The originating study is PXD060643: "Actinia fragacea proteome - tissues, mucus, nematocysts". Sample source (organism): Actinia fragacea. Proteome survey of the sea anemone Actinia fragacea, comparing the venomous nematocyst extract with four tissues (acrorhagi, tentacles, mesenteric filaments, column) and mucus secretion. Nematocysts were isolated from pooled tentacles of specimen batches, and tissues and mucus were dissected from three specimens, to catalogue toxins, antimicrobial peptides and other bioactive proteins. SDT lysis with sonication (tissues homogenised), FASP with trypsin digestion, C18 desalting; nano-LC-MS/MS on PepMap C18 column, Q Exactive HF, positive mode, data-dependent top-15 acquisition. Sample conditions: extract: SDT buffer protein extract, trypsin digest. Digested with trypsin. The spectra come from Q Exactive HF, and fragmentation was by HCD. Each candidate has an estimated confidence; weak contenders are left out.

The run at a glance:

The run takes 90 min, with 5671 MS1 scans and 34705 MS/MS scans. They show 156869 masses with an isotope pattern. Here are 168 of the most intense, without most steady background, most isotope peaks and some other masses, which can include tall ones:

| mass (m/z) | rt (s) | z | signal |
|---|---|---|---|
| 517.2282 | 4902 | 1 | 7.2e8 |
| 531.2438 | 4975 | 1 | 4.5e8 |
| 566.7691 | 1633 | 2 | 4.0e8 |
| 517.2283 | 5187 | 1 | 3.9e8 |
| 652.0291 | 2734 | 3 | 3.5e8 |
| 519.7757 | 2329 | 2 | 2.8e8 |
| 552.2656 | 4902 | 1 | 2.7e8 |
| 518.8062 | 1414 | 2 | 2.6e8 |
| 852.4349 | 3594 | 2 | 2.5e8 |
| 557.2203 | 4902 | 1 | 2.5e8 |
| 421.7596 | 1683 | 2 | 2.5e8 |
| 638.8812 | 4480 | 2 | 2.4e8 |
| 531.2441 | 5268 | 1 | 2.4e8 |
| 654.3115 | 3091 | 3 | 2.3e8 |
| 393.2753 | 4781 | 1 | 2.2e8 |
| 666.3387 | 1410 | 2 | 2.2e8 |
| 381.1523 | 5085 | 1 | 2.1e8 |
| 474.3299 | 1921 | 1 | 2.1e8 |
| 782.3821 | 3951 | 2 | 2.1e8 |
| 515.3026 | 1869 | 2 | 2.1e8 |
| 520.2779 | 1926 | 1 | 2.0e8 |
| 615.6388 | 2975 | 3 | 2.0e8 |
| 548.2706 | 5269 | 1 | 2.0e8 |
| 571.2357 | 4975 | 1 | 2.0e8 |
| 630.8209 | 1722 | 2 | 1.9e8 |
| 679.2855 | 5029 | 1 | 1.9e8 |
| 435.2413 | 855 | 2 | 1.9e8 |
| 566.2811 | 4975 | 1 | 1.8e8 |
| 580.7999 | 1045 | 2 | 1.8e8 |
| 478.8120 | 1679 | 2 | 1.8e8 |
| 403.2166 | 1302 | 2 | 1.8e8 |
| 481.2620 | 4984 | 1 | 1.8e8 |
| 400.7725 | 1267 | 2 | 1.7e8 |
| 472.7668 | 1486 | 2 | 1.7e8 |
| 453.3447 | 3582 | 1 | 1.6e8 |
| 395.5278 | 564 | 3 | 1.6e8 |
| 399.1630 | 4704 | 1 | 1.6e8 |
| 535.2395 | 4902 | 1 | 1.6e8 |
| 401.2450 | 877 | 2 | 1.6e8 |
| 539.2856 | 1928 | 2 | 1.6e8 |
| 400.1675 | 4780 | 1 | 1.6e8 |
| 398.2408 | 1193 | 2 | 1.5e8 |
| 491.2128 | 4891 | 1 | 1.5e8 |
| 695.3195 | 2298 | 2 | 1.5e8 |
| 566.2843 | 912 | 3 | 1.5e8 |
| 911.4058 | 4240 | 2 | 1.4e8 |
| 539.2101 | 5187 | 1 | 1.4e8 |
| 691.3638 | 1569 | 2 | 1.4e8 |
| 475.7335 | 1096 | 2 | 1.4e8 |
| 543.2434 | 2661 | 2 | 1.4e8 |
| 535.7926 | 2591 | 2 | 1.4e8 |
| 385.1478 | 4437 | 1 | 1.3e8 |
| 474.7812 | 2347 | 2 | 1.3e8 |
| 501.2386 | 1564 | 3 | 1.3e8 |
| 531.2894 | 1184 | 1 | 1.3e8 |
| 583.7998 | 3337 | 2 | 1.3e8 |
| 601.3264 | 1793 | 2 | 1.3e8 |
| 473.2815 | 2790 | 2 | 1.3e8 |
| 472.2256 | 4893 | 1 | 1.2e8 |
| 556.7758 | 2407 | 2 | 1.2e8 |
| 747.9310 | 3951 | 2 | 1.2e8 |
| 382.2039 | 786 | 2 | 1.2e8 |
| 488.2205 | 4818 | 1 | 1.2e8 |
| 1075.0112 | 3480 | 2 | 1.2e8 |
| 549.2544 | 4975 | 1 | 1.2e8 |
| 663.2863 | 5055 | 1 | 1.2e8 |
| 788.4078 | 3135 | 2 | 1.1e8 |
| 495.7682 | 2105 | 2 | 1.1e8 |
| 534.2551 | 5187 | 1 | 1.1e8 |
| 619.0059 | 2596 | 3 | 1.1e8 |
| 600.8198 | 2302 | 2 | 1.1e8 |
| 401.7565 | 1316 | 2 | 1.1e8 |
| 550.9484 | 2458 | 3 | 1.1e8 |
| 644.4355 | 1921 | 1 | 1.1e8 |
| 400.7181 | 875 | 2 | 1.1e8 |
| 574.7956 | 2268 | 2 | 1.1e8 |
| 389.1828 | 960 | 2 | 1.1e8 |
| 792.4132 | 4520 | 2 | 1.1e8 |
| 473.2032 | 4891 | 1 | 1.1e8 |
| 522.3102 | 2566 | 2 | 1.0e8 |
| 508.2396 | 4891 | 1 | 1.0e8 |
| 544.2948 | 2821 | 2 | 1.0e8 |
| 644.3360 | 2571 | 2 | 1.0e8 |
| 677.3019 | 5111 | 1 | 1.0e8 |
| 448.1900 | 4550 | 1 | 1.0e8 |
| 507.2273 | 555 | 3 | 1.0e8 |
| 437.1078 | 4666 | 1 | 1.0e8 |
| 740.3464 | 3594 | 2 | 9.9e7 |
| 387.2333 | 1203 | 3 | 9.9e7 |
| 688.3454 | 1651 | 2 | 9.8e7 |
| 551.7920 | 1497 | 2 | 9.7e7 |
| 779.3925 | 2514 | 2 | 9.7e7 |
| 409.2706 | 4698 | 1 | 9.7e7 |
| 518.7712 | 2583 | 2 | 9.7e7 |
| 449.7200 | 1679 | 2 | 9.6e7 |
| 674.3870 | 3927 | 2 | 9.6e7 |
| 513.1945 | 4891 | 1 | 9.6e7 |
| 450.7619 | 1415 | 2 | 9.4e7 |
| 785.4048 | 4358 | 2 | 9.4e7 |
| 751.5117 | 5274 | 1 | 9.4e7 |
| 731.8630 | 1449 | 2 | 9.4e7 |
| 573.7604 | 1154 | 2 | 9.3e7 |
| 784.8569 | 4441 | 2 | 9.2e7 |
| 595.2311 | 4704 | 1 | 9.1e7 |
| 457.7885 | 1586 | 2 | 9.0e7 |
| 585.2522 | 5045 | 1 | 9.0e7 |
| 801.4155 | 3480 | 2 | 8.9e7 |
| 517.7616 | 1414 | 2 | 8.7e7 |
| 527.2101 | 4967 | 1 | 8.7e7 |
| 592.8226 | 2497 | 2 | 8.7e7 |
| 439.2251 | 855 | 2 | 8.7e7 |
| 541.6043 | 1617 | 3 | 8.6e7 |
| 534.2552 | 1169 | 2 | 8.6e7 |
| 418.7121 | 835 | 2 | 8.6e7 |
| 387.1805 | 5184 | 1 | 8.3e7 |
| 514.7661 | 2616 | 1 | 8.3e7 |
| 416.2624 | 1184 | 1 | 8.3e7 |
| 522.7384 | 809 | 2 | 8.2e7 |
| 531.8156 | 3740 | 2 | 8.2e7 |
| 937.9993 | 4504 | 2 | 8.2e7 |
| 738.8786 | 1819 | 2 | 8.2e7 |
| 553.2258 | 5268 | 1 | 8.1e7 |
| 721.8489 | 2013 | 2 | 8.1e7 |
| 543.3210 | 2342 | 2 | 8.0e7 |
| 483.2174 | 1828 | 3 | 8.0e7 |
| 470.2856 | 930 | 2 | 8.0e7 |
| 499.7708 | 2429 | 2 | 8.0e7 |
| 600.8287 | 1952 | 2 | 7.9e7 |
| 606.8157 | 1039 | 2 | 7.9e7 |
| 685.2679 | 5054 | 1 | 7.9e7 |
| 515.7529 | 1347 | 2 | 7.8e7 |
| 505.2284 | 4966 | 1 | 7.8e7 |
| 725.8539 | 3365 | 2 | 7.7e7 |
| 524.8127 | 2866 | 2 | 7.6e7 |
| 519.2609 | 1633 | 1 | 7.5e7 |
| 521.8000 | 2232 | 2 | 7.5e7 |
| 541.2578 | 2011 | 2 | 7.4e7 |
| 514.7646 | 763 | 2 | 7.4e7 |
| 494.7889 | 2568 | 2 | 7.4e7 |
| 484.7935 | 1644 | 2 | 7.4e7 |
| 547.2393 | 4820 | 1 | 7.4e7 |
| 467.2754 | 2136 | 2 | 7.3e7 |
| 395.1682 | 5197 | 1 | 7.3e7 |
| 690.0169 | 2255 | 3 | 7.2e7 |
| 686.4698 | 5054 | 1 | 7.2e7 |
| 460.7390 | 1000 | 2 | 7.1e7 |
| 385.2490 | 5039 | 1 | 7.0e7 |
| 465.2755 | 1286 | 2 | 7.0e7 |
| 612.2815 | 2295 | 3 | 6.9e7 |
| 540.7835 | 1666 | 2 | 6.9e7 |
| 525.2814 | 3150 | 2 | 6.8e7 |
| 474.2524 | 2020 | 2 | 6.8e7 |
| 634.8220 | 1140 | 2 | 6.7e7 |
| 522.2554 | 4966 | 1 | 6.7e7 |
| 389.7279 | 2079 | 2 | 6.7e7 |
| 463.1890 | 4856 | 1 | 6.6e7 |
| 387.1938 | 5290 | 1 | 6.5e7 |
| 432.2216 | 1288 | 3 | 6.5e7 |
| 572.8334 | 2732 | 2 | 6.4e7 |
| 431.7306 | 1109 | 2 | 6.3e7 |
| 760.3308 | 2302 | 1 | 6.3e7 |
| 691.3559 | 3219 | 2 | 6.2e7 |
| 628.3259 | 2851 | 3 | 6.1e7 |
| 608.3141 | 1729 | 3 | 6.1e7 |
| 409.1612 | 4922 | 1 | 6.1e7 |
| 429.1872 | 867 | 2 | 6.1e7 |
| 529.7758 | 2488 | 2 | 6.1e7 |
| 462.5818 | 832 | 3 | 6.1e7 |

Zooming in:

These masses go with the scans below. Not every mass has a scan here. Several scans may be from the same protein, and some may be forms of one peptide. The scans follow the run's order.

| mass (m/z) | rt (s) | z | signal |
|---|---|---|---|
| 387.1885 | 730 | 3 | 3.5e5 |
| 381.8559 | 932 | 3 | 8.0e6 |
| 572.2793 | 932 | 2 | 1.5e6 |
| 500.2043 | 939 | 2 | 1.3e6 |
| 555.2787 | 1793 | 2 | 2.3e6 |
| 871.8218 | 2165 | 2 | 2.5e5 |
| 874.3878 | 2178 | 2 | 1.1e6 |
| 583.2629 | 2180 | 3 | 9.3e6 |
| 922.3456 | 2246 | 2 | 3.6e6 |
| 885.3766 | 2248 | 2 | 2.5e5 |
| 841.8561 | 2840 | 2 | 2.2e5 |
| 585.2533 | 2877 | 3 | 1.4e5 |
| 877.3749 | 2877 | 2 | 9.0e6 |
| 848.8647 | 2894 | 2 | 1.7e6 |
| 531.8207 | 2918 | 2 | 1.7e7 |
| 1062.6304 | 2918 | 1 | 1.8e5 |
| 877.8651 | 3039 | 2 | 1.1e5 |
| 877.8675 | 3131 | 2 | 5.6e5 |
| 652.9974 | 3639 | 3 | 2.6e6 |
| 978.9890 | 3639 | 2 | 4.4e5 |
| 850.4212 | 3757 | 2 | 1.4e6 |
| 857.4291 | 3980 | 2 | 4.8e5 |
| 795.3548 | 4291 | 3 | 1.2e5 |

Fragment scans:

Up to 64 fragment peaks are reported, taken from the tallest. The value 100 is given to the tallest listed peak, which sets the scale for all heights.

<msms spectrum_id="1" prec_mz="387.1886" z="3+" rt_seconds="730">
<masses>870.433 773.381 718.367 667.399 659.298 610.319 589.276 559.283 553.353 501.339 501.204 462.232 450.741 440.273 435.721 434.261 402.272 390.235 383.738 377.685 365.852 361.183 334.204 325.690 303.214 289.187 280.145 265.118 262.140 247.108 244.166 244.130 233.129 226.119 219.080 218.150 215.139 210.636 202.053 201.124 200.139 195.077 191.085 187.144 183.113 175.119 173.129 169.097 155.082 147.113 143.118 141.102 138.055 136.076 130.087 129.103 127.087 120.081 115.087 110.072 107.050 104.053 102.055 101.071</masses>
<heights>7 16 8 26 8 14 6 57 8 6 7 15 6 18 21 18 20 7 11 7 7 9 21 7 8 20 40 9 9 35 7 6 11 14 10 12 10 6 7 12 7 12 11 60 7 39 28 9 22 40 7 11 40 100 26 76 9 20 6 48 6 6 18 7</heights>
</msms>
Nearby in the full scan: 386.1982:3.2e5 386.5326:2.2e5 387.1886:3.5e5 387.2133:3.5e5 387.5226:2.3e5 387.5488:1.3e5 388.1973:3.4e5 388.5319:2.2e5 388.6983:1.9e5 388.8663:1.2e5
Ranking:
1. AM[Oxidation]APYGYKDK (99%)
Protein: Acidic mammalian chitinase-like (LOC116305530, A0A6P8IZG9, Actinia tenebrosa)
Ion assignments: 136.08: immonium Y; 129.10: y1-H2O; 147.11: y1; 130.09: y1-NH3; 155.08: b2-CH4SO; 435.72: y7++; 773.38: y6; 462.23: y8-H2O++; 610.32: y5; 226.12: b3-CH4SO; 191.09: a2; 219.08: b2; 262.14: y2; 365.85: p-CH4SO+++; 390.24: y3; 870.43: y7; 104.05: immonium M; 244.13: y2-H2O

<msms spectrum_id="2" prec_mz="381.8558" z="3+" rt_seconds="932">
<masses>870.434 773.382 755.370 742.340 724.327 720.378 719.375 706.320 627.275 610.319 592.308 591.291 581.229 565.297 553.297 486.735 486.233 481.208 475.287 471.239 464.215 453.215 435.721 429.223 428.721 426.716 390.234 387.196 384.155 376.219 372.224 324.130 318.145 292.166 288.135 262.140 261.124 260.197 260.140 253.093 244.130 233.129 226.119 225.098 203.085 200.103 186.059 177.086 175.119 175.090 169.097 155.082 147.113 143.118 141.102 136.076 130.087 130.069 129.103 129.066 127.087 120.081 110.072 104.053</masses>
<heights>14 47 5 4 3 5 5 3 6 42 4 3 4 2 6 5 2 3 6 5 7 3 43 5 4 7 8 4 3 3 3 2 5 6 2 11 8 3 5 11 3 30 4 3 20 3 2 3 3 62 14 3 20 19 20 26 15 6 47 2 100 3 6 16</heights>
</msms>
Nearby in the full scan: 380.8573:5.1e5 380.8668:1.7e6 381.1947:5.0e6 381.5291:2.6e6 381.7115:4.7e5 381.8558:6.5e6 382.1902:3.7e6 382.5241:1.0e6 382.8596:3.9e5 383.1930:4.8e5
Compared with scan 1, the neutral mass is about 16.00 Da lighter. Shared peaks include scan 1's y1, y2, y3, y5, y6, y7 and y7++. Moved by the same mass: scan 1's b2 to 203.09.
Ranking:
1. AMAPYGYKDK (99%)
Protein: Acidic mammalian chitinase-like (LOC116305530, A0A6P8IZG9, Actinia tenebrosa)
Ion assignments: 175.09: a2; 129.10: y1-H2O; 773.38: y6; 435.72: y7++; 610.32: y5; 233.13: int. PY-CO; 136.08: immonium Y; 141.10: int. AP-CO; 203.09: b2; 147.11: y1; 104.05: immonium M; 130.09: y1-NH3; 169.10: int. AP; 870.43: y7; 262.14: y2; 390.23: y3; 261.12: int. PY; 464.22: int. GYKD; 426.72: y7-H2O++; 292.17: int. YK; 553.30: y4; 471.24: y8++; 318.15: int. PYG; 755.37: y6-H2O; 387.20: y6++; 592.31: y5-H2O; 372.22: y3-H2O; 724.33: int. PYGYKD; 244.13: y2-H2O; 384.16: int. YGY; 481.21: int. PYGY

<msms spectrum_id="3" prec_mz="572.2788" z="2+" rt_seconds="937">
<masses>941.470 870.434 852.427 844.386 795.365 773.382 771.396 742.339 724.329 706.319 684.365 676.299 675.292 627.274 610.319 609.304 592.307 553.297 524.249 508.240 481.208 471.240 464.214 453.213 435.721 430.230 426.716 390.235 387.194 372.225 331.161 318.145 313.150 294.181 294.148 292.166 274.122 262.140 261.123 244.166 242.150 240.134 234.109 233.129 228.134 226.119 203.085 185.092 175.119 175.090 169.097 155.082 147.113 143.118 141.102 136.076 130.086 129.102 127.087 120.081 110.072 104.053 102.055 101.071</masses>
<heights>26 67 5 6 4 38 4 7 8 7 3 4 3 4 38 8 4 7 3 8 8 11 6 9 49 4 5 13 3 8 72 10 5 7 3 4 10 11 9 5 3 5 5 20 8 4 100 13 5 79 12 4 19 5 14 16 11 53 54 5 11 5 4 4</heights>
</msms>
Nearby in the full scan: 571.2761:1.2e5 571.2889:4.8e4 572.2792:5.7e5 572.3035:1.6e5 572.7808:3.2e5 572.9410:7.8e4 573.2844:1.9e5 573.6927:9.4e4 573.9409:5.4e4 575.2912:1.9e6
Same neutral mass as scan 2, in a different charge state and at about the same time. Recurring here: scan 2's y3, y4, y5, y6, y6++, y7, y7++ and y8++.
Ranking:
1. AMAPYGYKDK (99%)
Protein: Acidic mammalian chitinase-like (LOC116305530, A0A6P8IZG9, Actinia tenebrosa)
Ion assignments: 203.09: b2; 175.09: a2; 870.43: y7; 129.10: y1-H2O; 435.72: y7++; 773.38: y6; 610.32: y5; 941.47: y8; 233.13: int. PY-CO; 147.11: y1; 136.08: immonium Y; 141.10: int. AP-CO; 390.24: y3; 169.10: int. AP; 130.09: y1-NH3; 471.24: y8++; 262.14: y2; 318.15: int. PYG; 274.12: b3; 261.12: int. PY; 481.21: int. PYGY; 724.33: int. PYGYKD; 372.23: y3-H2O; 609.30: int. PYGYK; 553.30: y4; 464.21: int. GYKD; 104.05: immonium M; 426.72: y7-H2O++; 852.43: y7-H2O; 292.17: int. YK; 592.31: y5-H2O; 387.19: y6++

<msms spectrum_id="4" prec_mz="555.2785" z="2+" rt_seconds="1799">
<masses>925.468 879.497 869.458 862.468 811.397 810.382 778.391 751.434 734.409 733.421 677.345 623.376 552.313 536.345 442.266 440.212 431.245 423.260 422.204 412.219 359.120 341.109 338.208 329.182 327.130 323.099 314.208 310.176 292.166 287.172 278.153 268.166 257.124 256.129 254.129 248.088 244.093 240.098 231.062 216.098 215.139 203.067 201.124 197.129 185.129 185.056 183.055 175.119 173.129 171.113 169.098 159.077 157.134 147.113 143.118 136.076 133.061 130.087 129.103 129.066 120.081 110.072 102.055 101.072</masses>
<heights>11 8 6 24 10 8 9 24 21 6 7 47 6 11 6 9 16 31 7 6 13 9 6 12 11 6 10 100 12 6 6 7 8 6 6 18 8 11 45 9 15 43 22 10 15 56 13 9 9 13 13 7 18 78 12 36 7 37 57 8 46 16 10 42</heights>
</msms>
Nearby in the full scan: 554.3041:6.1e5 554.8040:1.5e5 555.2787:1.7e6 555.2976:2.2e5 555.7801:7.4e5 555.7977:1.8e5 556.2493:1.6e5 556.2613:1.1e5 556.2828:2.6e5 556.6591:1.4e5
Ranking:
1. DDQQSLIYK (99%)
Protein: Acidic mammalian chitinase-like (LOC116305530, A0A6P8IZG9, Actinia tenebrosa)
Ion assignments: 310.18: y2; 147.11: y1; 129.10: y1-H2O; 623.38: y5; 231.06: b2; 203.07: a2; 101.07: immonium Q; 130.09: y1-NH3; 136.08: immonium Y; 423.26: y3; 751.43: y6; 862.47: y7-NH3; 201.12: int. SL; 734.41: y6-NH3; 431.25: y7-H2O++; 359.12: b3; 329.18: int. QSL; 292.17: y2-H2O; 536.35: y4; 314.21: int. SLI; 216.10: int. QS; 341.11: b3-H2O; 173.13: int. SL-CO; 244.09: int. DQ; 879.50: y7; 257.12: int. QQ; 442.27: int. QSLI; 733.42: y6-H2O

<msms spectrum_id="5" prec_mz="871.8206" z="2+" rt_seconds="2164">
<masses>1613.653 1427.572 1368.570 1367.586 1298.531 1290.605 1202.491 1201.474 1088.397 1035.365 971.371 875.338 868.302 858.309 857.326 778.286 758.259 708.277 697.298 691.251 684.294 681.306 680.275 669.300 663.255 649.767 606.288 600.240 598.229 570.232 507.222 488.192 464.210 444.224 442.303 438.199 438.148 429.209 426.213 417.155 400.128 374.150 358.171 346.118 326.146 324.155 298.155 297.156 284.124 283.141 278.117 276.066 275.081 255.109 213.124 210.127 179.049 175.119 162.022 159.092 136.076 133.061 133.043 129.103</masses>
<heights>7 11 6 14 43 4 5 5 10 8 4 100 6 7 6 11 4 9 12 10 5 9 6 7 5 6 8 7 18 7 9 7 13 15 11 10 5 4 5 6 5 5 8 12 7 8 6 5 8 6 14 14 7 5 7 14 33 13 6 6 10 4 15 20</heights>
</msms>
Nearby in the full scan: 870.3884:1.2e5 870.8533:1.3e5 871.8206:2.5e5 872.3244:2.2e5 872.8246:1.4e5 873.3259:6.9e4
Ranking:
1. ANC[Carbamidomethyl]AAGYC[Carbamidomethyl]PPENC[Carbamidomethyl]VC[Carbamidomethyl] (99%)
Protein: Acidic mammalian chitinase-like (LOC116305530, A0A6P8IZG9, Actinia tenebrosa)
Ion assignments: 875.34: y7; 179.05: y1; 598.23: int. PPENC[Carbamidomethyl]; 133.04: immonium C(cam); 278.12: y2; 346.12: b3; 697.30: int. PPENC[Carbamidomethyl]V; 778.29: y6; 438.20: int. PPEN; 691.25: b7-NH3; 136.08: immonium Y; 708.28: b7; 1035.37: y8; 324.16: int. PPE; 488.19: b5; 858.31: y7-NH3; 600.24: int. PENC[Carbamidomethyl]V; 857.33: y7-H2O; 417.16: b4; 868.30: b8; 374.15: int. NC[Carbamidomethyl]V; 400.13: b4-NH3; 438.15: y3

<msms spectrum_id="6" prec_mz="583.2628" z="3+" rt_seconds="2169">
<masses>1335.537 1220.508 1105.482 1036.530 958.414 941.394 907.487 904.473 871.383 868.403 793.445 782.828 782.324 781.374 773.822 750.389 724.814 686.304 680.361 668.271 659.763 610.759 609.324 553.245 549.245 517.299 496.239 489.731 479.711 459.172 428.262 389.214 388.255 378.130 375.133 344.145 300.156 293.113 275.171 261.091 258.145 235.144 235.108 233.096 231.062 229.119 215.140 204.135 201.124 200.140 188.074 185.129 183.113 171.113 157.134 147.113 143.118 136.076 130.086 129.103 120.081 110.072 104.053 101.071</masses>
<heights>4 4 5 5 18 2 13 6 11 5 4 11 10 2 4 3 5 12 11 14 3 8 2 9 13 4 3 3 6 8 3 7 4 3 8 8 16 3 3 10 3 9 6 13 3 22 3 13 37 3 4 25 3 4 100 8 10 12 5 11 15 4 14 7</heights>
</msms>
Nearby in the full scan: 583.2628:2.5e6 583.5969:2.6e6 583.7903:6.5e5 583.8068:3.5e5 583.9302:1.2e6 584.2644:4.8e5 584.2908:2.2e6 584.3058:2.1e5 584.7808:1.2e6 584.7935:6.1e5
Ranking:
1. AIDLDDFSGQHC[Carbamidomethyl]GQGK (99%)
Protein: Acidic mammalian chitinase-like (LOC116305530, A0A6P8IZG9, Actinia tenebrosa)
Ion assignments: 157.13: a2; 201.12: int. ID-CO; 185.13: b2; 229.12: int. ID; 958.41: y9; 300.16: b3; 120.08: immonium F; 668.27: y12++; 204.14: y2; 549.25: y5; 686.30: y6; 871.38: y8; 782.83: y14++ isotope; 129.10: y1-H2O; 782.32: y14++; 553.25: y10++; 610.76: y11++; 459.17: int. DLDD; 147.11: y1; 344.15: int. DLD; 389.21: y4; 101.07: immonium Q; 479.71: y9++; 235.11: int. FS; 1105.48: y10; 724.81: y13++; 130.09: y1-NH3; 1335.54: y12; 1220.51: y11; 110.07: immonium H; 773.82: y14-NH3++; 659.76: y12-NH3++; 231.06: int. DD; 378.13: int. DDF; 941.39: y9-NH3

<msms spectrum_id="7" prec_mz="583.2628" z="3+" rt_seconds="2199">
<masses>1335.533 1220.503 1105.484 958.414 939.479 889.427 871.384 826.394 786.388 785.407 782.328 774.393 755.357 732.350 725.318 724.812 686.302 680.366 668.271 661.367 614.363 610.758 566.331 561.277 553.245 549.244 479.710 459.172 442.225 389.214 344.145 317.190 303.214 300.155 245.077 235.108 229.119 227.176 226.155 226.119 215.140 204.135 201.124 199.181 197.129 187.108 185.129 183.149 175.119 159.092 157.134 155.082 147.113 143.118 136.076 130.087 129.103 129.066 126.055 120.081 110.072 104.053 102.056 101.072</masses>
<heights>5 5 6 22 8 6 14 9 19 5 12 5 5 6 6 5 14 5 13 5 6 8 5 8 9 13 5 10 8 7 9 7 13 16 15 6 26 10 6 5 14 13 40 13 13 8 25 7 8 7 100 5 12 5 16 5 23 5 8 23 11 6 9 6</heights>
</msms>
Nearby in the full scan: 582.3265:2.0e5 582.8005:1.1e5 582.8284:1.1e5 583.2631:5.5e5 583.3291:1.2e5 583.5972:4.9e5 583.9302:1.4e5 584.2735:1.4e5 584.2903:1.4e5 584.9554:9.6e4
Same precursor as scan 6. The peaks in common include that scan's y10, y10++, y11, y11++, y12, y12++, y13++ and y14++.
Ranking:
1. AIDLDDFSGQHC[Carbamidomethyl]GQGK (99%)
Protein: Acidic mammalian chitinase-like (LOC116305530, A0A6P8IZG9, Actinia tenebrosa)
Ion assignments: 157.13: a2; 201.12: int. ID-CO; 229.12: int. ID; 185.13: b2; 129.10: y1-H2O; 120.08: immonium F; 958.41: y9; 300.16: b3; 871.38: y8; 686.30: y6; 668.27: y12++; 204.14: y2; 549.24: y5; 782.33: y14++; 147.11: y1; 110.07: immonium H; 459.17: int. DLDD; 553.25: y10++; 344.15: int. DLD; 187.11: y2-NH3; 610.76: y11++; 389.21: y4; 101.07: immonium Q; 725.32: y13++ isotope; 235.11: int. FS; 1105.48: y10; 130.09: y1-NH3; 1335.53: y12; 479.71: y9++; 724.81: y13++; 1220.50: y11

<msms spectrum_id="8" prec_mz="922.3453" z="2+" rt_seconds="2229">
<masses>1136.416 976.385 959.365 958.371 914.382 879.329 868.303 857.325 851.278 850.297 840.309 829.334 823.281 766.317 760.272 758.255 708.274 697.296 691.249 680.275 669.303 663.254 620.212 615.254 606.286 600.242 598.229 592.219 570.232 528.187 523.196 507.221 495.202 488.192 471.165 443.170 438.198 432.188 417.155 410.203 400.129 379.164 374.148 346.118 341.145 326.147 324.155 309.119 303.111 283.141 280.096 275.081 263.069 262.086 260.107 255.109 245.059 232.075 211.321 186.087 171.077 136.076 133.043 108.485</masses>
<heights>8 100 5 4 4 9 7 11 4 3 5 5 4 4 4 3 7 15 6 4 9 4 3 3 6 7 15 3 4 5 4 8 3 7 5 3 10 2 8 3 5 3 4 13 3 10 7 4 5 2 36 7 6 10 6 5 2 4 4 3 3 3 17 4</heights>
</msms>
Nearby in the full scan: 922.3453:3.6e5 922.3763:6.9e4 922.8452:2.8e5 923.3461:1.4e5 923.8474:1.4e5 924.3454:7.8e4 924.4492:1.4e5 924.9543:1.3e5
Against scan 5, the neutral mass is about 101.05 Da heavier. Shared peaks include that scan's b3, b4, b5, b7 and b8. Moved by the same mass: that scan's y1 to 280.10 (y2 here), y2 to 379.16 (y3 here), y6 to 879.33 (y7 here), y7 to 976.39 (y8 here), y8 to 1136.42 (y9 here).
Ranking:
1. ANC[Carbamidomethyl]AAGYC[Carbamidomethyl]PPENC[Carbamidomethyl]VC[Carbamidomethyl]T (98%)
Protein: Acidic mammalian chitinase-like (LOC116305530, A0A6P8IZG9, Actinia tenebrosa)
Ion assignments: 976.39: y8; 280.10: y2; 133.04: immonium C(cam); 697.30: int. PPENC[Carbamidomethyl]V; 598.23: int. PPENC[Carbamidomethyl]; 346.12: b3; 262.09: y2-H2O; 438.20: int. PPEN; 879.33: y7; 417.16: b4; 1136.42: y9; 600.24: int. PENC[Carbamidomethyl]V; 275.08: int. NC[Carbamidomethyl]; 324.16: int. PPE; 868.30: b8; 488.19: b5; 708.27: b7; 691.25: b7-NH3; 260.11: int. C[Carbamidomethyl]V; 528.19: b6-NH3; 303.11: int. C[Carbamidomethyl]AA; 471.17: b5-NH3; 959.37: y8-NH3; 840.31: a8; 400.13: b4-NH3; 232.08: int. C[Carbamidomethyl]A; 851.28: b8-NH3; 958.37: y8-H2O; 374.15: int. NC[Carbamidomethyl]V; 760.27: int. PENC[Carbamidomethyl]VC[Carbamidomethyl]; 850.30: b8-H2O; 186.09: b2; 136.08: immonium Y; 341.15: int. PEN; 379.16: y3

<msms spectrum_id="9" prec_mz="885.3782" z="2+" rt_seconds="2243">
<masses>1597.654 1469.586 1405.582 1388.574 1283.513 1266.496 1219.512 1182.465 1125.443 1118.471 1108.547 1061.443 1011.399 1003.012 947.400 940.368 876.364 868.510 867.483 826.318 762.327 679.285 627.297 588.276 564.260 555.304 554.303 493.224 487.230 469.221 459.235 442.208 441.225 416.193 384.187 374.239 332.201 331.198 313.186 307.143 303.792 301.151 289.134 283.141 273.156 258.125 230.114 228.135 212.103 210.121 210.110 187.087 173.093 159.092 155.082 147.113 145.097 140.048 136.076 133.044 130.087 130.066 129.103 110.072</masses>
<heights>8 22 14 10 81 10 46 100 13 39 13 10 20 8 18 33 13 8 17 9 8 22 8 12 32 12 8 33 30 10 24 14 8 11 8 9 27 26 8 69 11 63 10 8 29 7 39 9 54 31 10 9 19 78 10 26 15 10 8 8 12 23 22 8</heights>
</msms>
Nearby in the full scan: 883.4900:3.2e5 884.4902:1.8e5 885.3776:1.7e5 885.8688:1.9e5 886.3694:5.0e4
Ranking:
1. ATGAWTGNANM[Oxidation]DAWC[Carbamidomethyl]K (99%)
Protein: Acidic mammalian chitinase-like (LOC116305530, A0A6P8IZG9, Actinia tenebrosa)
Ion assignments: 1182.47: y10; 1283.51: y11; 159.09: immonium W; 307.14: y2; 301.15: b4; 212.10: b3-H2O; 1219.51: y11-CH4SO; 230.11: b3; 1118.47: y10-CH4SO; 940.37: y7; 493.22: y3; 564.26: y4; 487.23: b5; 273.16: a4; 147.11: y1; 459.24: a5; 129.10: y1-H2O; 1469.59: y12; 679.29: y5; 1011.40: y8; 173.09: b2; 947.40: y8-CH4SO; 145.10: a2; 876.36: p-H2O++; 1125.44: y9; 588.28: b6; 130.09: y1-NH3; 416.19: int. TGAW; 289.13: y2-H2O; 1266.50: y11-NH3; 155.08: b2-H2O; 1061.44: y9-CH4SO; 469.22: b5-H2O; 826.32: y6; 762.33: y6-CH4SO; 133.04: immonium C(cam); 283.14: b4-H2O; 627.30: b7-H2O; 1597.65: y14; 258.13: int. AW

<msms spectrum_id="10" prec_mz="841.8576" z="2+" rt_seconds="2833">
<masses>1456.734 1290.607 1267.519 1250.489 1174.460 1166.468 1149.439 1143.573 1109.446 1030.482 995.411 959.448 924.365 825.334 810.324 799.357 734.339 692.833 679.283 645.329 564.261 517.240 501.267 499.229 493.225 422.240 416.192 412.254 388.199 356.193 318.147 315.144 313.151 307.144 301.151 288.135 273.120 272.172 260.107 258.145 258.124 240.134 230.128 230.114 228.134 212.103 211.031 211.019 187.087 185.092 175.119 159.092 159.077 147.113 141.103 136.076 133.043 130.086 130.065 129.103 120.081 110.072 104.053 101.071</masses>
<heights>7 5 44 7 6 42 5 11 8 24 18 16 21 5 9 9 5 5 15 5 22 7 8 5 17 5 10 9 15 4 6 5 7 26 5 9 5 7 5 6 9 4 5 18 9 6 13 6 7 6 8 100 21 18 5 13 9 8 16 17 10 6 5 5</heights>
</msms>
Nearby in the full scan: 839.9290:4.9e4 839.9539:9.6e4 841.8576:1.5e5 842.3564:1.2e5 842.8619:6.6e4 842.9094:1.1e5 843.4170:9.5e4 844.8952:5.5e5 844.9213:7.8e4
Compared with scan 9, the neutral mass is about 87.04 Da lighter. The peaks in common include scan 9's y1, y2, y3, y4 and y5. Shifted by that mass: that scan's y8 to 924.37 (y7 here).
Ranking:
1. TGAWTGNANMDAWC[Carbamidomethyl]K (99%)
Protein: Acidic mammalian chitinase-like (LOC116305530, A0A6P8IZG9, Actinia tenebrosa)
Ion assignments: 159.09: immonium W; 1267.52: y11; 1166.47: y10; 307.14: y2; 564.26: y4; 924.37: y7; 159.08: b2; 230.11: b3; 147.11: y1; 995.41: y8; 493.23: y3; 129.10: y1-H2O; 388.20: a4; 679.28: y5; 416.19: b4; 810.32: y6; 288.14: int. WT; 258.12: int. AW; 133.04: immonium C(cam); 130.09: y1-NH3; 1109.45: y9; 1250.49: y11-NH3; 517.24: b5; 212.10: b3-H2O; 273.12: int. TGN; 499.23: b5-H2O; 315.14: int. GAW; 1149.44: y10-NH3; 104.05: immonium M; 230.13: int. AW-CO

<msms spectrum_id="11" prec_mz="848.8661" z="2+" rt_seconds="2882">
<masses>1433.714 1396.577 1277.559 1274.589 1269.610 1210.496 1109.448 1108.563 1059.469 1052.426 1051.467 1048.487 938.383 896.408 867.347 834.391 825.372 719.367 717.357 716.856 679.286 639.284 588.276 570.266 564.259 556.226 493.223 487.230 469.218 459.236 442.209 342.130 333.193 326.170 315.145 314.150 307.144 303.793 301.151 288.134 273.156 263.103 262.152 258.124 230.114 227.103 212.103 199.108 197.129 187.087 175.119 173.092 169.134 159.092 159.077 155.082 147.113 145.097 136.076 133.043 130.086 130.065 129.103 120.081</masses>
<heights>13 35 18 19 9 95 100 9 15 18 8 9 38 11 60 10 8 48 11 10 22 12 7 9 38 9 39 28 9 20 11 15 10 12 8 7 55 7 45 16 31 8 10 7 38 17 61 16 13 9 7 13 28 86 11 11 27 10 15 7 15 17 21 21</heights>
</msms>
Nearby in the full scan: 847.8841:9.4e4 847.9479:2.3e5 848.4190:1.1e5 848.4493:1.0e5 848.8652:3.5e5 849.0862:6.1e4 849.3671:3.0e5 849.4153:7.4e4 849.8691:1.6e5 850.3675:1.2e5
Against scan 10, this peptide measures about 14.02 Da heavier. The peaks in common include that scan's y1. Moved by the same mass: scan 10's b2 to 173.09, y7 to 938.38 (y8 here).
Ranking:
1. ATGAWTGNANMDAWCK (98%)
Protein: Acidic mammalian chitinase-like (LOC116305530, A0A6P8IZG9, Actinia tenebrosa)
Ion assignments: 1109.45: y10; 1210.50: y11; 159.09: immonium W; 212.10: b3-H2O; 867.35: y7; 301.15: b4; 230.11: b3; 938.38: y8; 1396.58: y12; 273.16: a4; 487.23: b5; 147.11: y1; 129.10: y1-H2O; 459.24: a5; 1052.43: y9; 288.13: int. WT; 130.09: y1-NH3; 173.09: b2; 159.08: int. TG; 155.08: b2-H2O; 145.10: a2; 469.22: b5-H2O; 570.27: b6-H2O; 315.15: int. GAW; 258.12: int. AW; 588.28: b6

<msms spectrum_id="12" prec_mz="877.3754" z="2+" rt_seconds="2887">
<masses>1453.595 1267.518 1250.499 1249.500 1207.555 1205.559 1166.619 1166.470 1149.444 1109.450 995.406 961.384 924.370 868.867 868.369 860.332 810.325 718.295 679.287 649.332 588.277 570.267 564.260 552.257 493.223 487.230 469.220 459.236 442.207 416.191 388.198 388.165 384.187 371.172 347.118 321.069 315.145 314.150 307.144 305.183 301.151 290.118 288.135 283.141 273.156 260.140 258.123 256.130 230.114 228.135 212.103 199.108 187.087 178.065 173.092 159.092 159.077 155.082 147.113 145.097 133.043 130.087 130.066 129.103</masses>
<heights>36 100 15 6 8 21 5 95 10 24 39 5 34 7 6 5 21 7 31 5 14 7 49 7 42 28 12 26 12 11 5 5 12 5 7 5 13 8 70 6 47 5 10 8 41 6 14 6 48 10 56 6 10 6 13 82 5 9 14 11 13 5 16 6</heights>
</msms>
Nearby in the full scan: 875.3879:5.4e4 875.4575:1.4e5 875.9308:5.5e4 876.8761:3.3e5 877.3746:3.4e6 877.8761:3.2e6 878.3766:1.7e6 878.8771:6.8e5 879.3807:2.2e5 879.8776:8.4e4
Compared with scan 11, the neutral mass is about 57.02 Da heavier. Shared peaks include that scan's b2, b3, b4, b5, b6 and y1. Moved by the same mass: scan 11's y7 to 924.37, y8 to 995.41, y9 to 1109.45, y10 to 1166.47, y11 to 1267.52.
Ranking:
1. ATGAWTGNANMDAWC[Carbamidomethyl]K (99%)
Protein: Acidic mammalian chitinase-like (LOC116305530, A0A6P8IZG9, Actinia tenebrosa)
Ion assignments: 1267.52: y11; 1166.47: y10; 159.09: immonium W; 307.14: y2; 212.10: b3-H2O; 564.26: y4; 230.11: b3; 301.15: b4; 493.22: y3; 273.16: a4; 995.41: y8; 1453.60: y12; 924.37: y7; 679.29: y5; 487.23: b5; 459.24: a5; 1109.45: y9; 810.33: y6; 1250.50: y11-NH3; 147.11: y1; 258.12: int. AW; 588.28: b6; 315.15: int. GAW; 133.04: immonium C(cam); 173.09: b2; 469.22: b5-H2O; 145.10: a2; 416.19: int. TGAW; 288.14: int. WT; 1149.44: y10-NH3; 155.08: b2-H2O; 283.14: b4-H2O; 570.27: b6-H2O; 868.87: p-NH3++; 718.30: y12-H2O++; 347.12: int. WC[Carbamidomethyl]; 260.14: int. WT-CO; 129.10: y1-H2O; 868.37: p-H2O++; 1249.50: y11-H2O; 290.12: y2-NH3; 130.09: y1-NH3; 159.08: int. TG

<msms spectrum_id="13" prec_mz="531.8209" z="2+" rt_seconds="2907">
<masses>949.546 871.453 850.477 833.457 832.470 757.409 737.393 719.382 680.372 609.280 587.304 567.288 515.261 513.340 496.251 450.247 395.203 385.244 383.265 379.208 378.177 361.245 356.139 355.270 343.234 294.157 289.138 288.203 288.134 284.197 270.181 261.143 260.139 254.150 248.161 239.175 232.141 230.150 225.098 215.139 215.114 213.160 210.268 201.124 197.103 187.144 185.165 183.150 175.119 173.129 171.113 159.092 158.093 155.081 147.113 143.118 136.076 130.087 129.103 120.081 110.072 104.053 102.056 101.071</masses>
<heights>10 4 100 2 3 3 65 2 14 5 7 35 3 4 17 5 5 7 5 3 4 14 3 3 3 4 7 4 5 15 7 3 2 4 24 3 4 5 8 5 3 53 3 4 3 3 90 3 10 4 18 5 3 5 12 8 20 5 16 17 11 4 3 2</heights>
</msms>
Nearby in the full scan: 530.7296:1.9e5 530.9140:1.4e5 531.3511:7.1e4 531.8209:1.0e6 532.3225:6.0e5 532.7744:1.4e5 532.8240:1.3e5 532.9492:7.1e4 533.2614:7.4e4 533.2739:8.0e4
Ranking:
1. IVLGLATYGR (99%)
Protein: Acidic mammalian chitinase-like (LOC116305530, A0A6P8IZG9, Actinia tenebrosa)
Ion assignments: 850.48: y8; 185.17: a2; 737.39: y7; 213.16: b2; 567.29: y5; 136.08: immonium Y; 171.11: int. LG; 496.25: y4; 284.20: int. LGL; 680.37: y6; 175.12: y1; 949.55: y9; 143.12: int. LG-CO; 270.18: int. VLG; 395.20: y3; 383.27: b4; 232.14: y2; 378.18: y3-NH3; 215.11: y2-NH3; 355.27: a4; 832.47: y8-H2O; 158.09: y1-NH3; 719.38: y7-H2O; 833.46: y8-NH3

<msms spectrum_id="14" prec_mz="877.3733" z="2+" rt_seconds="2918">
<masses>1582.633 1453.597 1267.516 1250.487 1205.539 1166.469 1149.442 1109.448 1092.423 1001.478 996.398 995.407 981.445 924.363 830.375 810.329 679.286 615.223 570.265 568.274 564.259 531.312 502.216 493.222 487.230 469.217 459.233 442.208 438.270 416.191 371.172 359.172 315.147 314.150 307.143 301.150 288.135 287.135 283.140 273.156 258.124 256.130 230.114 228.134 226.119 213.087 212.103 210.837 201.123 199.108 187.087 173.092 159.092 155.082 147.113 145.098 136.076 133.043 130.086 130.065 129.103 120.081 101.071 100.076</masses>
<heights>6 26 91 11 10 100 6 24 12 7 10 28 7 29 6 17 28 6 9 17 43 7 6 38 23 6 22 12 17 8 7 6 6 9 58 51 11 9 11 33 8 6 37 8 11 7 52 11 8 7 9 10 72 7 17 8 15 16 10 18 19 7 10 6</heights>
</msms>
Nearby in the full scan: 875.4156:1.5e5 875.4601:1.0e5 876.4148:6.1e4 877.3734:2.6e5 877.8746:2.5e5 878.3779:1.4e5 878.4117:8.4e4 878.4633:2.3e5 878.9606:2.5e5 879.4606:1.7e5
Same precursor as scan 12. Recurring here: scan 12's y5, y6, y7, y8, y9, y10, y11 and y12.
Ranking:
1. ATGAWTGNANMDAWC[Carbamidomethyl]K (99%)
Protein: Acidic mammalian chitinase-like (LOC116305530, A0A6P8IZG9, Actinia tenebrosa)
Ion assignments: 1166.47: y10; 1267.52: y11; 159.09: immonium W; 307.14: y2; 212.10: b3-H2O; 301.15: b4; 564.26: y4; 493.22: y3; 230.11: b3; 273.16: a4; 924.36: y7; 995.41: y8; 679.29: y5; 1453.60: y12; 1109.45: y9; 487.23: b5; 459.23: a5; 129.10: y1-H2O; 147.11: y1; 810.33: y6; 133.04: immonium C(cam); 1092.42: y9-NH3; 283.14: b4-H2O; 288.14: int. WT; 1250.49: y11-NH3; 173.09: b2; 130.09: y1-NH3; 570.27: b6-H2O; 258.12: int. AW; 416.19: int. TGAW; 145.10: a2; 155.08: b2-H2O; 359.17: int. AWT; 469.22: b5-H2O; 1149.44: y10-NH3; 830.38: b9; 315.15: int. GAW

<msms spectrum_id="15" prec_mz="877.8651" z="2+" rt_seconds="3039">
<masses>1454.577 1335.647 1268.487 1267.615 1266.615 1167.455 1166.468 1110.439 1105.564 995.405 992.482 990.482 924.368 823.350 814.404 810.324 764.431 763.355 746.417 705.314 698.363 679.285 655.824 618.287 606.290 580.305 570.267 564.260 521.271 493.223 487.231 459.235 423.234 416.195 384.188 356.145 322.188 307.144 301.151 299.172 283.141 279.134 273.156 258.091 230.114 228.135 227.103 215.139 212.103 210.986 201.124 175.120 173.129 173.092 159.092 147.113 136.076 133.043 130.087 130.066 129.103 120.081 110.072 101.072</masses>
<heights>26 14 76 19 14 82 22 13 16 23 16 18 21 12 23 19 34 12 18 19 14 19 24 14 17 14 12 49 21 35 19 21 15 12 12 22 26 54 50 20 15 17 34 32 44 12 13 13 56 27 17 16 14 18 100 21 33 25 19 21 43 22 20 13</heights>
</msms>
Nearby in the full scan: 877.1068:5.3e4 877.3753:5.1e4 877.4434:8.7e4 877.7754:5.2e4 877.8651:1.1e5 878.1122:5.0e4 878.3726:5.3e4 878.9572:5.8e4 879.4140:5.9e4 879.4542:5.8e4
Relative to scan 12, the neutral mass is about 0.98 Da heavier. Shared peaks include scan 12's y1, y2, y3, y4, y5, y6, y7 and y8. Moved by the same mass: that scan's y9 to 1110.44, y10 to 1167.46, y11 to 1268.49, y12 to 1454.58.
Ranking:
1. ATGAWTGN[Deamidated]ANMDAWC[Carbamidomethyl]K (99%)
Protein: Acidic mammalian chitinase-like (LOC116305530, A0A6P8IZG9, Actinia tenebrosa)
Ion assignments: 159.09: immonium W; 1167.46: y10; 1268.49: y11; 212.10: b3-H2O; 307.14: y2; 301.15: b4; 564.26: y4; 230.11: b3; 129.10: y1-H2O; 493.22: y3; 273.16: a4; 1454.58: y12; 133.04: immonium C(cam); 995.41: y8; 924.37: y7; 147.11: y1; 459.24: a5; 487.23: b5; 130.09: y1-NH3; 810.32: y6; 679.29: y5; 173.09: b2; 283.14: b4-H2O; 1110.44: y9; 416.20: int. TGAW; 570.27: b6-H2O

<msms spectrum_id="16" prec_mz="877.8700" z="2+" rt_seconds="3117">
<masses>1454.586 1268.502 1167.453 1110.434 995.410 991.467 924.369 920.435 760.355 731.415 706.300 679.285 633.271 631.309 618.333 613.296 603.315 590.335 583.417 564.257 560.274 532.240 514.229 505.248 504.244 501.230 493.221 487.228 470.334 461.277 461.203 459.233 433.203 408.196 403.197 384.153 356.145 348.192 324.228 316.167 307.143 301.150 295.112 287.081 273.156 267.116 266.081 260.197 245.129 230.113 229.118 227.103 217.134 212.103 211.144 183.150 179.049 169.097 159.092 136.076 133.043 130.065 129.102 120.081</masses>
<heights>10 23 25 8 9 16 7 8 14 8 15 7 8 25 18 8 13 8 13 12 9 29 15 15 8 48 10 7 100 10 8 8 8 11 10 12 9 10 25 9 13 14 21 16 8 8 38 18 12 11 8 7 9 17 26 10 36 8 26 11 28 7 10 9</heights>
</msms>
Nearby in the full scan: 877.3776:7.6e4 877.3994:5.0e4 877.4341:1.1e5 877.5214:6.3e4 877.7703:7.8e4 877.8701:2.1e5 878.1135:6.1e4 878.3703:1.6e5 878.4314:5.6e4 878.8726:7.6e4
The same precursor as scan 15. Shared peaks include that scan's y4, y5, y7, y8, y9, y10, y11 and y12.
Ranking:
1. ATGAWTGN[Deamidated]ANMDAWC[Carbamidomethyl]K (98%)
Protein: Acidic mammalian chitinase-like (LOC116305530, A0A6P8IZG9, Actinia tenebrosa)
Ion assignments: 133.04: immonium C(cam); 159.09: immonium W; 1167.45: y10; 1268.50: y11; 212.10: b3-H2O; 301.15: b4; 307.14: y2; 564.26: y4; 230.11: b3; 493.22: y3; 129.10: y1-H2O; 1454.59: y12; 995.41: y8; 1110.43: y9; 273.16: a4; 459.23: a5; 679.29: y5; 487.23: b5; 924.37: y7

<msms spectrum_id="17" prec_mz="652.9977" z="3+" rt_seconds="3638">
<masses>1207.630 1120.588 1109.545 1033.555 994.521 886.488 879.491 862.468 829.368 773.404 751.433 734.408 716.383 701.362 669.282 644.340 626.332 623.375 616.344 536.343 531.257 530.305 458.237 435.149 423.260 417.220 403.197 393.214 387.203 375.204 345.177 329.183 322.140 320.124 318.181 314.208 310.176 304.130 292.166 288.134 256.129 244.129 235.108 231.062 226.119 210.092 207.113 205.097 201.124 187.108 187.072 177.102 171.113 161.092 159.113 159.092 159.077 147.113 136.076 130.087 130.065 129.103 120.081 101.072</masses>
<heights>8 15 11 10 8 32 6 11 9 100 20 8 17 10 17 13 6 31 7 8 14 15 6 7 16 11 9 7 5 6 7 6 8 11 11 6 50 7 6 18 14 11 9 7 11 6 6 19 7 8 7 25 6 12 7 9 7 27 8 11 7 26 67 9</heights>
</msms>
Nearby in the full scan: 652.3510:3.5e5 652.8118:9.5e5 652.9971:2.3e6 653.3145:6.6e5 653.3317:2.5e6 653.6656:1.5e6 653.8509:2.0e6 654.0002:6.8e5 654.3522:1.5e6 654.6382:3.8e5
Compared with scan 4, the neutral mass is about 847.43 Da heavier. Recurring here: scan 4's y1, y2, y3, y4, y5, y6 and y7.
Ranking:
1. DKTWIGFDDQQSLIYK (99%)
Protein: Acidic mammalian chitinase-like (LOC116305530, A0A6P8IZG9, Actinia tenebrosa)
Ion assignments: 120.08: immonium F; 310.18: y2; 623.38: y5; 147.11: y1; 129.10: y1-H2O; 177.10: int. GF-CO; 751.43: y6; 205.10: int. GF; 288.13: int. TW; 423.26: y3; 531.26: b4; 644.34: b5; 862.47: y7-NH3; 320.12: int. GFD; 1109.55: y9; 226.12: b2-H2O; 130.09: y1-NH3; 244.13: b2; 318.18: int. IGF; 701.36: b6; 101.07: immonium Q; 159.09: immonium W; 536.34: y4; 994.52: y8; 136.08: immonium Y; 734.41: y6-NH3; 201.12: int. SL; 345.18: b3; 616.34: a5; 231.06: int. DD; 435.15: int. GFDD; 879.49: y7; 458.24: int. TWIG; 171.11: int. IG; 314.21: int. SLI; 626.33: b5-H2O; 329.18: int. QSL; 292.17: y2-H2O
Apparently also in the isolation window: VSSFIGWINQR, charge 2, m/z 653.85; its peaks: 187.11: b2; 417.22: y3; 530.31: y4; 716.38: y5; 773.40: y6; 886.49: y7; 1033.56: y8; 1120.59: y9

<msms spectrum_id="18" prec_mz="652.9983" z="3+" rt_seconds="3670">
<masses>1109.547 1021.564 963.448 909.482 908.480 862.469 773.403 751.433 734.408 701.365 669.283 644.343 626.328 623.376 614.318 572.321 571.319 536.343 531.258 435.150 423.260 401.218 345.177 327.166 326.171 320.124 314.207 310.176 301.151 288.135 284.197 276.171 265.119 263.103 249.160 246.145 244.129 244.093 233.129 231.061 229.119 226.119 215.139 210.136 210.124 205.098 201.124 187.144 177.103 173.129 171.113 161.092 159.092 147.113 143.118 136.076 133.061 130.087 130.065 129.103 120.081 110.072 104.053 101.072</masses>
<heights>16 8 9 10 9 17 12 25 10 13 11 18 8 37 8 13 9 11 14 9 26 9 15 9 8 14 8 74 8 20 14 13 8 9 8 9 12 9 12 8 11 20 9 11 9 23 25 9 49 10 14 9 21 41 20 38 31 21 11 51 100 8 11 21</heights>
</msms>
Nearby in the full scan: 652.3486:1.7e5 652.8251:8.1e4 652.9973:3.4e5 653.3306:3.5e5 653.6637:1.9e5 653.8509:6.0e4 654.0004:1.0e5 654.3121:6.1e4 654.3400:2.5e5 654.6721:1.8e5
The same precursor as scan 17. Shared peaks include scan 17's b6, y1, y2, y3, y4, y5, y6 and y9.
Ranking:
1. DKTWIGFDDQQSLIYK (99%)
Protein: Acidic mammalian chitinase-like (LOC116305530, A0A6P8IZG9, Actinia tenebrosa)
Ion assignments: 120.08: immonium F; 310.18: y2; 129.10: y1-H2O; 177.10: int. GF-CO; 147.11: y1; 136.08: immonium Y; 623.38: y5; 423.26: y3; 751.43: y6; 201.12: int. SL; 205.10: int. GF; 130.09: y1-NH3; 101.07: immonium Q; 159.09: immonium W; 226.12: b2-H2O; 143.12: int. IG-CO; 288.14: int. TW; 644.34: b5; 862.47: y7-NH3; 1109.55: y9; 345.18: b3; 320.12: int. GFD; 171.11: int. IG; 531.26: b4; 701.37: b6; 244.13: b2; 536.34: y4; 173.13: int. SL-CO; 734.41: y6-NH3; 244.09: int. DQ; 263.10: int. FD; 435.15: int. GFDD; 327.17: b3-H2O; 963.45: b8; 401.22: int. TWI; 626.33: b5-H2O; 231.06: int. DD; 314.21: int. SLI

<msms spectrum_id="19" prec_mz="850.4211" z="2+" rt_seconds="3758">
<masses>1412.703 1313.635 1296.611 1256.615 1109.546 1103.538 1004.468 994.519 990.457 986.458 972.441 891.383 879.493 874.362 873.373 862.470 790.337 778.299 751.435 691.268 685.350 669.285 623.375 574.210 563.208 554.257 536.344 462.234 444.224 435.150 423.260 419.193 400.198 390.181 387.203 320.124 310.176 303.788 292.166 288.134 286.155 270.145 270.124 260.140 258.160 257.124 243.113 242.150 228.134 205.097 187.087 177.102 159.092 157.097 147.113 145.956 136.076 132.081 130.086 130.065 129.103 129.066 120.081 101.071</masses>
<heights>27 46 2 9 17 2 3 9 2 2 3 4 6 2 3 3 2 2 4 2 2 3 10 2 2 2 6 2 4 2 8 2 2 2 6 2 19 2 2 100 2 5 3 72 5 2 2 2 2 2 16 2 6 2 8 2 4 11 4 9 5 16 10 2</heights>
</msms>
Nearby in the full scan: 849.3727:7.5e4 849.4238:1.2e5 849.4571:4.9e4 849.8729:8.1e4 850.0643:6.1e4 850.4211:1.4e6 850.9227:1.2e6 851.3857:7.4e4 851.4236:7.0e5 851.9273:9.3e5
Relative to scan 4, this peptide measures about 590.29 Da heavier. The peaks in common include that scan's y1, y2, y3, y4, y5, y6 and y7.
Ranking:
1. TWVGFDDQQSLIYK (99%)
Protein: Acidic mammalian chitinase-like (LOC116305530, A0A6P8IZG9, Actinia tenebrosa)
Ion assignments: 288.13: b2; 260.14: a2; 1313.64: y11; 1412.70: y12; 310.18: y2; 1109.55: y9; 120.08: immonium F; 623.38: y5; 994.52: y8; 1256.62: y10; 147.11: y1; 423.26: y3; 387.20: b3; 879.49: y7; 536.34: y4; 159.09: immonium W; 129.10: y1-H2O; 258.16: int. WV-CO; 751.44: y6; 444.22: b4; 136.08: immonium Y; 130.09: y1-NH3; 270.12: b2-H2O; 862.47: y7-NH3; 419.19: int. VGFD; 286.16: int. WV; 101.07: immonium Q; 177.10: int. GF-CO; 1296.61: y11-NH3; 257.12: int. QQ; 292.17: y2-H2O; 320.12: int. GFD; 435.15: int. GFDD; 157.10: int. VG; 205.10: int. GF

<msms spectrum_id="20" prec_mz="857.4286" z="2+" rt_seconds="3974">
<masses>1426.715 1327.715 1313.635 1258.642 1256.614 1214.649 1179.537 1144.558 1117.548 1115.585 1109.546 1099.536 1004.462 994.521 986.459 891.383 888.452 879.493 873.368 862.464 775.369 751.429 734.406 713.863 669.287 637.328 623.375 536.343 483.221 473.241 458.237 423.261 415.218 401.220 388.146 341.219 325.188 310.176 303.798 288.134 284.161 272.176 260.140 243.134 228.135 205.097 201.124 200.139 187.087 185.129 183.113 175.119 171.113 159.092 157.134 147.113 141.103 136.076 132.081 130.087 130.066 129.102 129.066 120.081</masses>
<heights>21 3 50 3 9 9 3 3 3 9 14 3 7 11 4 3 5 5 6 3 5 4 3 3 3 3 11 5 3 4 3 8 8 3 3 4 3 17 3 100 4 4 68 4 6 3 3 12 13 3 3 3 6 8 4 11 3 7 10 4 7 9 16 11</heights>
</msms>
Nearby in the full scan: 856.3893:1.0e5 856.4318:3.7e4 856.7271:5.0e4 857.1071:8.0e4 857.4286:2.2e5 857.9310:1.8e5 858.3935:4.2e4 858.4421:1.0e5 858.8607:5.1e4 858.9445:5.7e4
Against scan 17, this peptide measures about 243.13 Da lighter. The peaks in common include that scan's y2, y3, y4, y5, y6, y7, y8 and y9. Moved by the same mass: that scan's b4 to 288.13 (b2 here), b5 to 401.22 (b3 here), b6 to 458.24 (b4 here).
Ranking:
1. TWIGFDDQQSLIYK (99%)
Protein: Acidic mammalian chitinase-like (LOC116305530, A0A6P8IZG9, Actinia tenebrosa)
Ion assignments: 288.13: b2; 260.14: a2; 1313.64: y11; 1426.72: y12; 310.18: y2; 1109.55: y9; 147.11: y1; 994.52: y8; 120.08: immonium F; 623.38: y5; 1256.61: y10; 129.10: y1-H2O; 159.09: immonium W; 423.26: y3; 136.08: immonium Y; 171.11: int. IG; 879.49: y7; 536.34: y4; 130.09: y1-NH3; 751.43: y6; 458.24: b4; 205.10: int. GF; 183.11: int. SL-H2O; 401.22: b3; 201.12: int. SL; 713.86: y12++; 862.46: y7-NH3; 734.41: y6-NH3

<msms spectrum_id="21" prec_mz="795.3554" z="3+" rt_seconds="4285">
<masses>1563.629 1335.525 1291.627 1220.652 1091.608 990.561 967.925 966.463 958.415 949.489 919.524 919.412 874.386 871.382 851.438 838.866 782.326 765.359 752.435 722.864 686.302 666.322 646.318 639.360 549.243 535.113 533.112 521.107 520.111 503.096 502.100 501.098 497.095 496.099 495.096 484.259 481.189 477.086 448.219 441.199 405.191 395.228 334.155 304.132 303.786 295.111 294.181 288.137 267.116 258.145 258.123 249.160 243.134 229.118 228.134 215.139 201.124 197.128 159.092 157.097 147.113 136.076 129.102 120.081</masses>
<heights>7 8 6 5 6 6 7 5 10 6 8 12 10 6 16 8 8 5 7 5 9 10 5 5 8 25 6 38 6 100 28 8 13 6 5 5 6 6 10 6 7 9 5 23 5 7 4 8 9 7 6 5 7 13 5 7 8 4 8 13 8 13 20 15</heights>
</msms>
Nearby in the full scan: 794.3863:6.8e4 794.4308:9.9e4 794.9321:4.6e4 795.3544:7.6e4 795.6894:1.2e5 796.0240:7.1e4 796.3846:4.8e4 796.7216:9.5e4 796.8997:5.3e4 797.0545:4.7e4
Against scan 6, this peptide measures about 636.28 Da heavier. Recurring here: that scan's y1, y5, y6, y8, y9, y12 and y14++.
Ranking:
1. GVM[Oxidation]FWAIDLDDFSGQHC[Carbamidomethyl]GQGK (98%)
Protein: Acidic mammalian chitinase-like (LOC116305530, A0A6P8IZG9, Actinia tenebrosa)
Ion assignments: 304.13: b3; 129.10: a2; 120.08: immonium F; 157.10: b2; 874.39: y16++; 958.42: y9; 686.30: y6; 159.09: immonium W; 838.87: y15++; 549.24: y5; 1335.53: y12; 782.33: y14++; 147.11: y1; 405.19: int. FWA; 1563.63: y14; 871.38: y8; 481.19: int. M[Oxidation]FW

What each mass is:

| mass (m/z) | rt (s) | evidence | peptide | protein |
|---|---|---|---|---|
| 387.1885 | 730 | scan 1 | AM[Oxidation]APYGYKDK | Acidic mammalian chitinase-like (A0A6P8IZG9) |
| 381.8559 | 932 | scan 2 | AMAPYGYKDK | Acidic mammalian chitinase-like (A0A6P8IZG9) |
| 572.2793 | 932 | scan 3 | AMAPYGYKDK | Acidic mammalian chitinase-like (A0A6P8IZG9) |
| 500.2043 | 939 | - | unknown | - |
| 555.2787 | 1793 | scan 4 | DDQQSLIYK | Acidic mammalian chitinase-like (A0A6P8IZG9) |
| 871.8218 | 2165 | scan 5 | ANC[Carbamidomethyl]AAGYC[Carbamidomethyl]PPENC[Carbamidomethyl]VC[Carbamidomethyl] | Acidic mammalian chitinase-like (A0A6P8IZG9) |
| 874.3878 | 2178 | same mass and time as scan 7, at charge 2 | AIDLDDFSGQHC[Carbamidomethyl]GQGK | Acidic mammalian chitinase-like (A0A6P8IZG9) |
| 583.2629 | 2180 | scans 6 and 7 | AIDLDDFSGQHC[Carbamidomethyl]GQGK | Acidic mammalian chitinase-like (A0A6P8IZG9) |
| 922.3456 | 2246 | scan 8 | ANC[Carbamidomethyl]AAGYC[Carbamidomethyl]PPENC[Carbamidomethyl]VC[Carbamidomethyl]T | Acidic mammalian chitinase-like (A0A6P8IZG9) |
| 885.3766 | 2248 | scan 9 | ATGAWTGNANM[Oxidation]DAWC[Carbamidomethyl]K | Acidic mammalian chitinase-like (A0A6P8IZG9) |
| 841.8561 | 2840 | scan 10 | TGAWTGNANMDAWC[Carbamidomethyl]K | Acidic mammalian chitinase-like (A0A6P8IZG9) |
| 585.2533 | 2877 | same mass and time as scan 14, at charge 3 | ATGAWTGNANMDAWC[Carbamidomethyl]K | Acidic mammalian chitinase-like (A0A6P8IZG9) |
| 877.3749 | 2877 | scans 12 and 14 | ATGAWTGNANMDAWC[Carbamidomethyl]K | Acidic mammalian chitinase-like (A0A6P8IZG9) |
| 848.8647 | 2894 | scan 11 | ATGAWTGNANMDAWCK | Acidic mammalian chitinase-like (A0A6P8IZG9) |
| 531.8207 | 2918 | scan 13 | IVLGLATYGR | Acidic mammalian chitinase-like (A0A6P8IZG9) |
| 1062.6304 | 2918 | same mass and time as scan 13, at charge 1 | IVLGLATYGR | Acidic mammalian chitinase-like (A0A6P8IZG9) |
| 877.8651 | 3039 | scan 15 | ATGAWTGN[Deamidated]ANMDAWC[Carbamidomethyl]K | Acidic mammalian chitinase-like (A0A6P8IZG9) |
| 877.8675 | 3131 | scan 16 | ATGAWTGN[Deamidated]ANMDAWC[Carbamidomethyl]K | Acidic mammalian chitinase-like (A0A6P8IZG9) |
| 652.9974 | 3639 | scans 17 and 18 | DKTWIGFDDQQSLIYK | Acidic mammalian chitinase-like (A0A6P8IZG9) |
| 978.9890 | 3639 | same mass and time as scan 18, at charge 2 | DKTWIGFDDQQSLIYK | Acidic mammalian chitinase-like (A0A6P8IZG9) |
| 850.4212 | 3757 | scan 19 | TWVGFDDQQSLIYK | Acidic mammalian chitinase-like (A0A6P8IZG9) |
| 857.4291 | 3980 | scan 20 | TWIGFDDQQSLIYK | Acidic mammalian chitinase-like (A0A6P8IZG9) |
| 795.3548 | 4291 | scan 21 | GVM[Oxidation]FWAIDLDDFSGQHC[Carbamidomethyl]GQGK | Acidic mammalian chitinase-like (A0A6P8IZG9) |

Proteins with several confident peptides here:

- Scans 1, 2, 3, 4, 5, 6, 7, 8, 9, 10, 11, 12, 13, 14, 15, 16, 17, 18, 19, 20 and 21: 12 peptides of Acidic mammalian chitinase-like (LOC116305530, A0A6P8IZG9, Actinia tenebrosa). These scans cover residues 338-351, 363-383, 540-549, 600-623 and 726-757 of its 757 residues.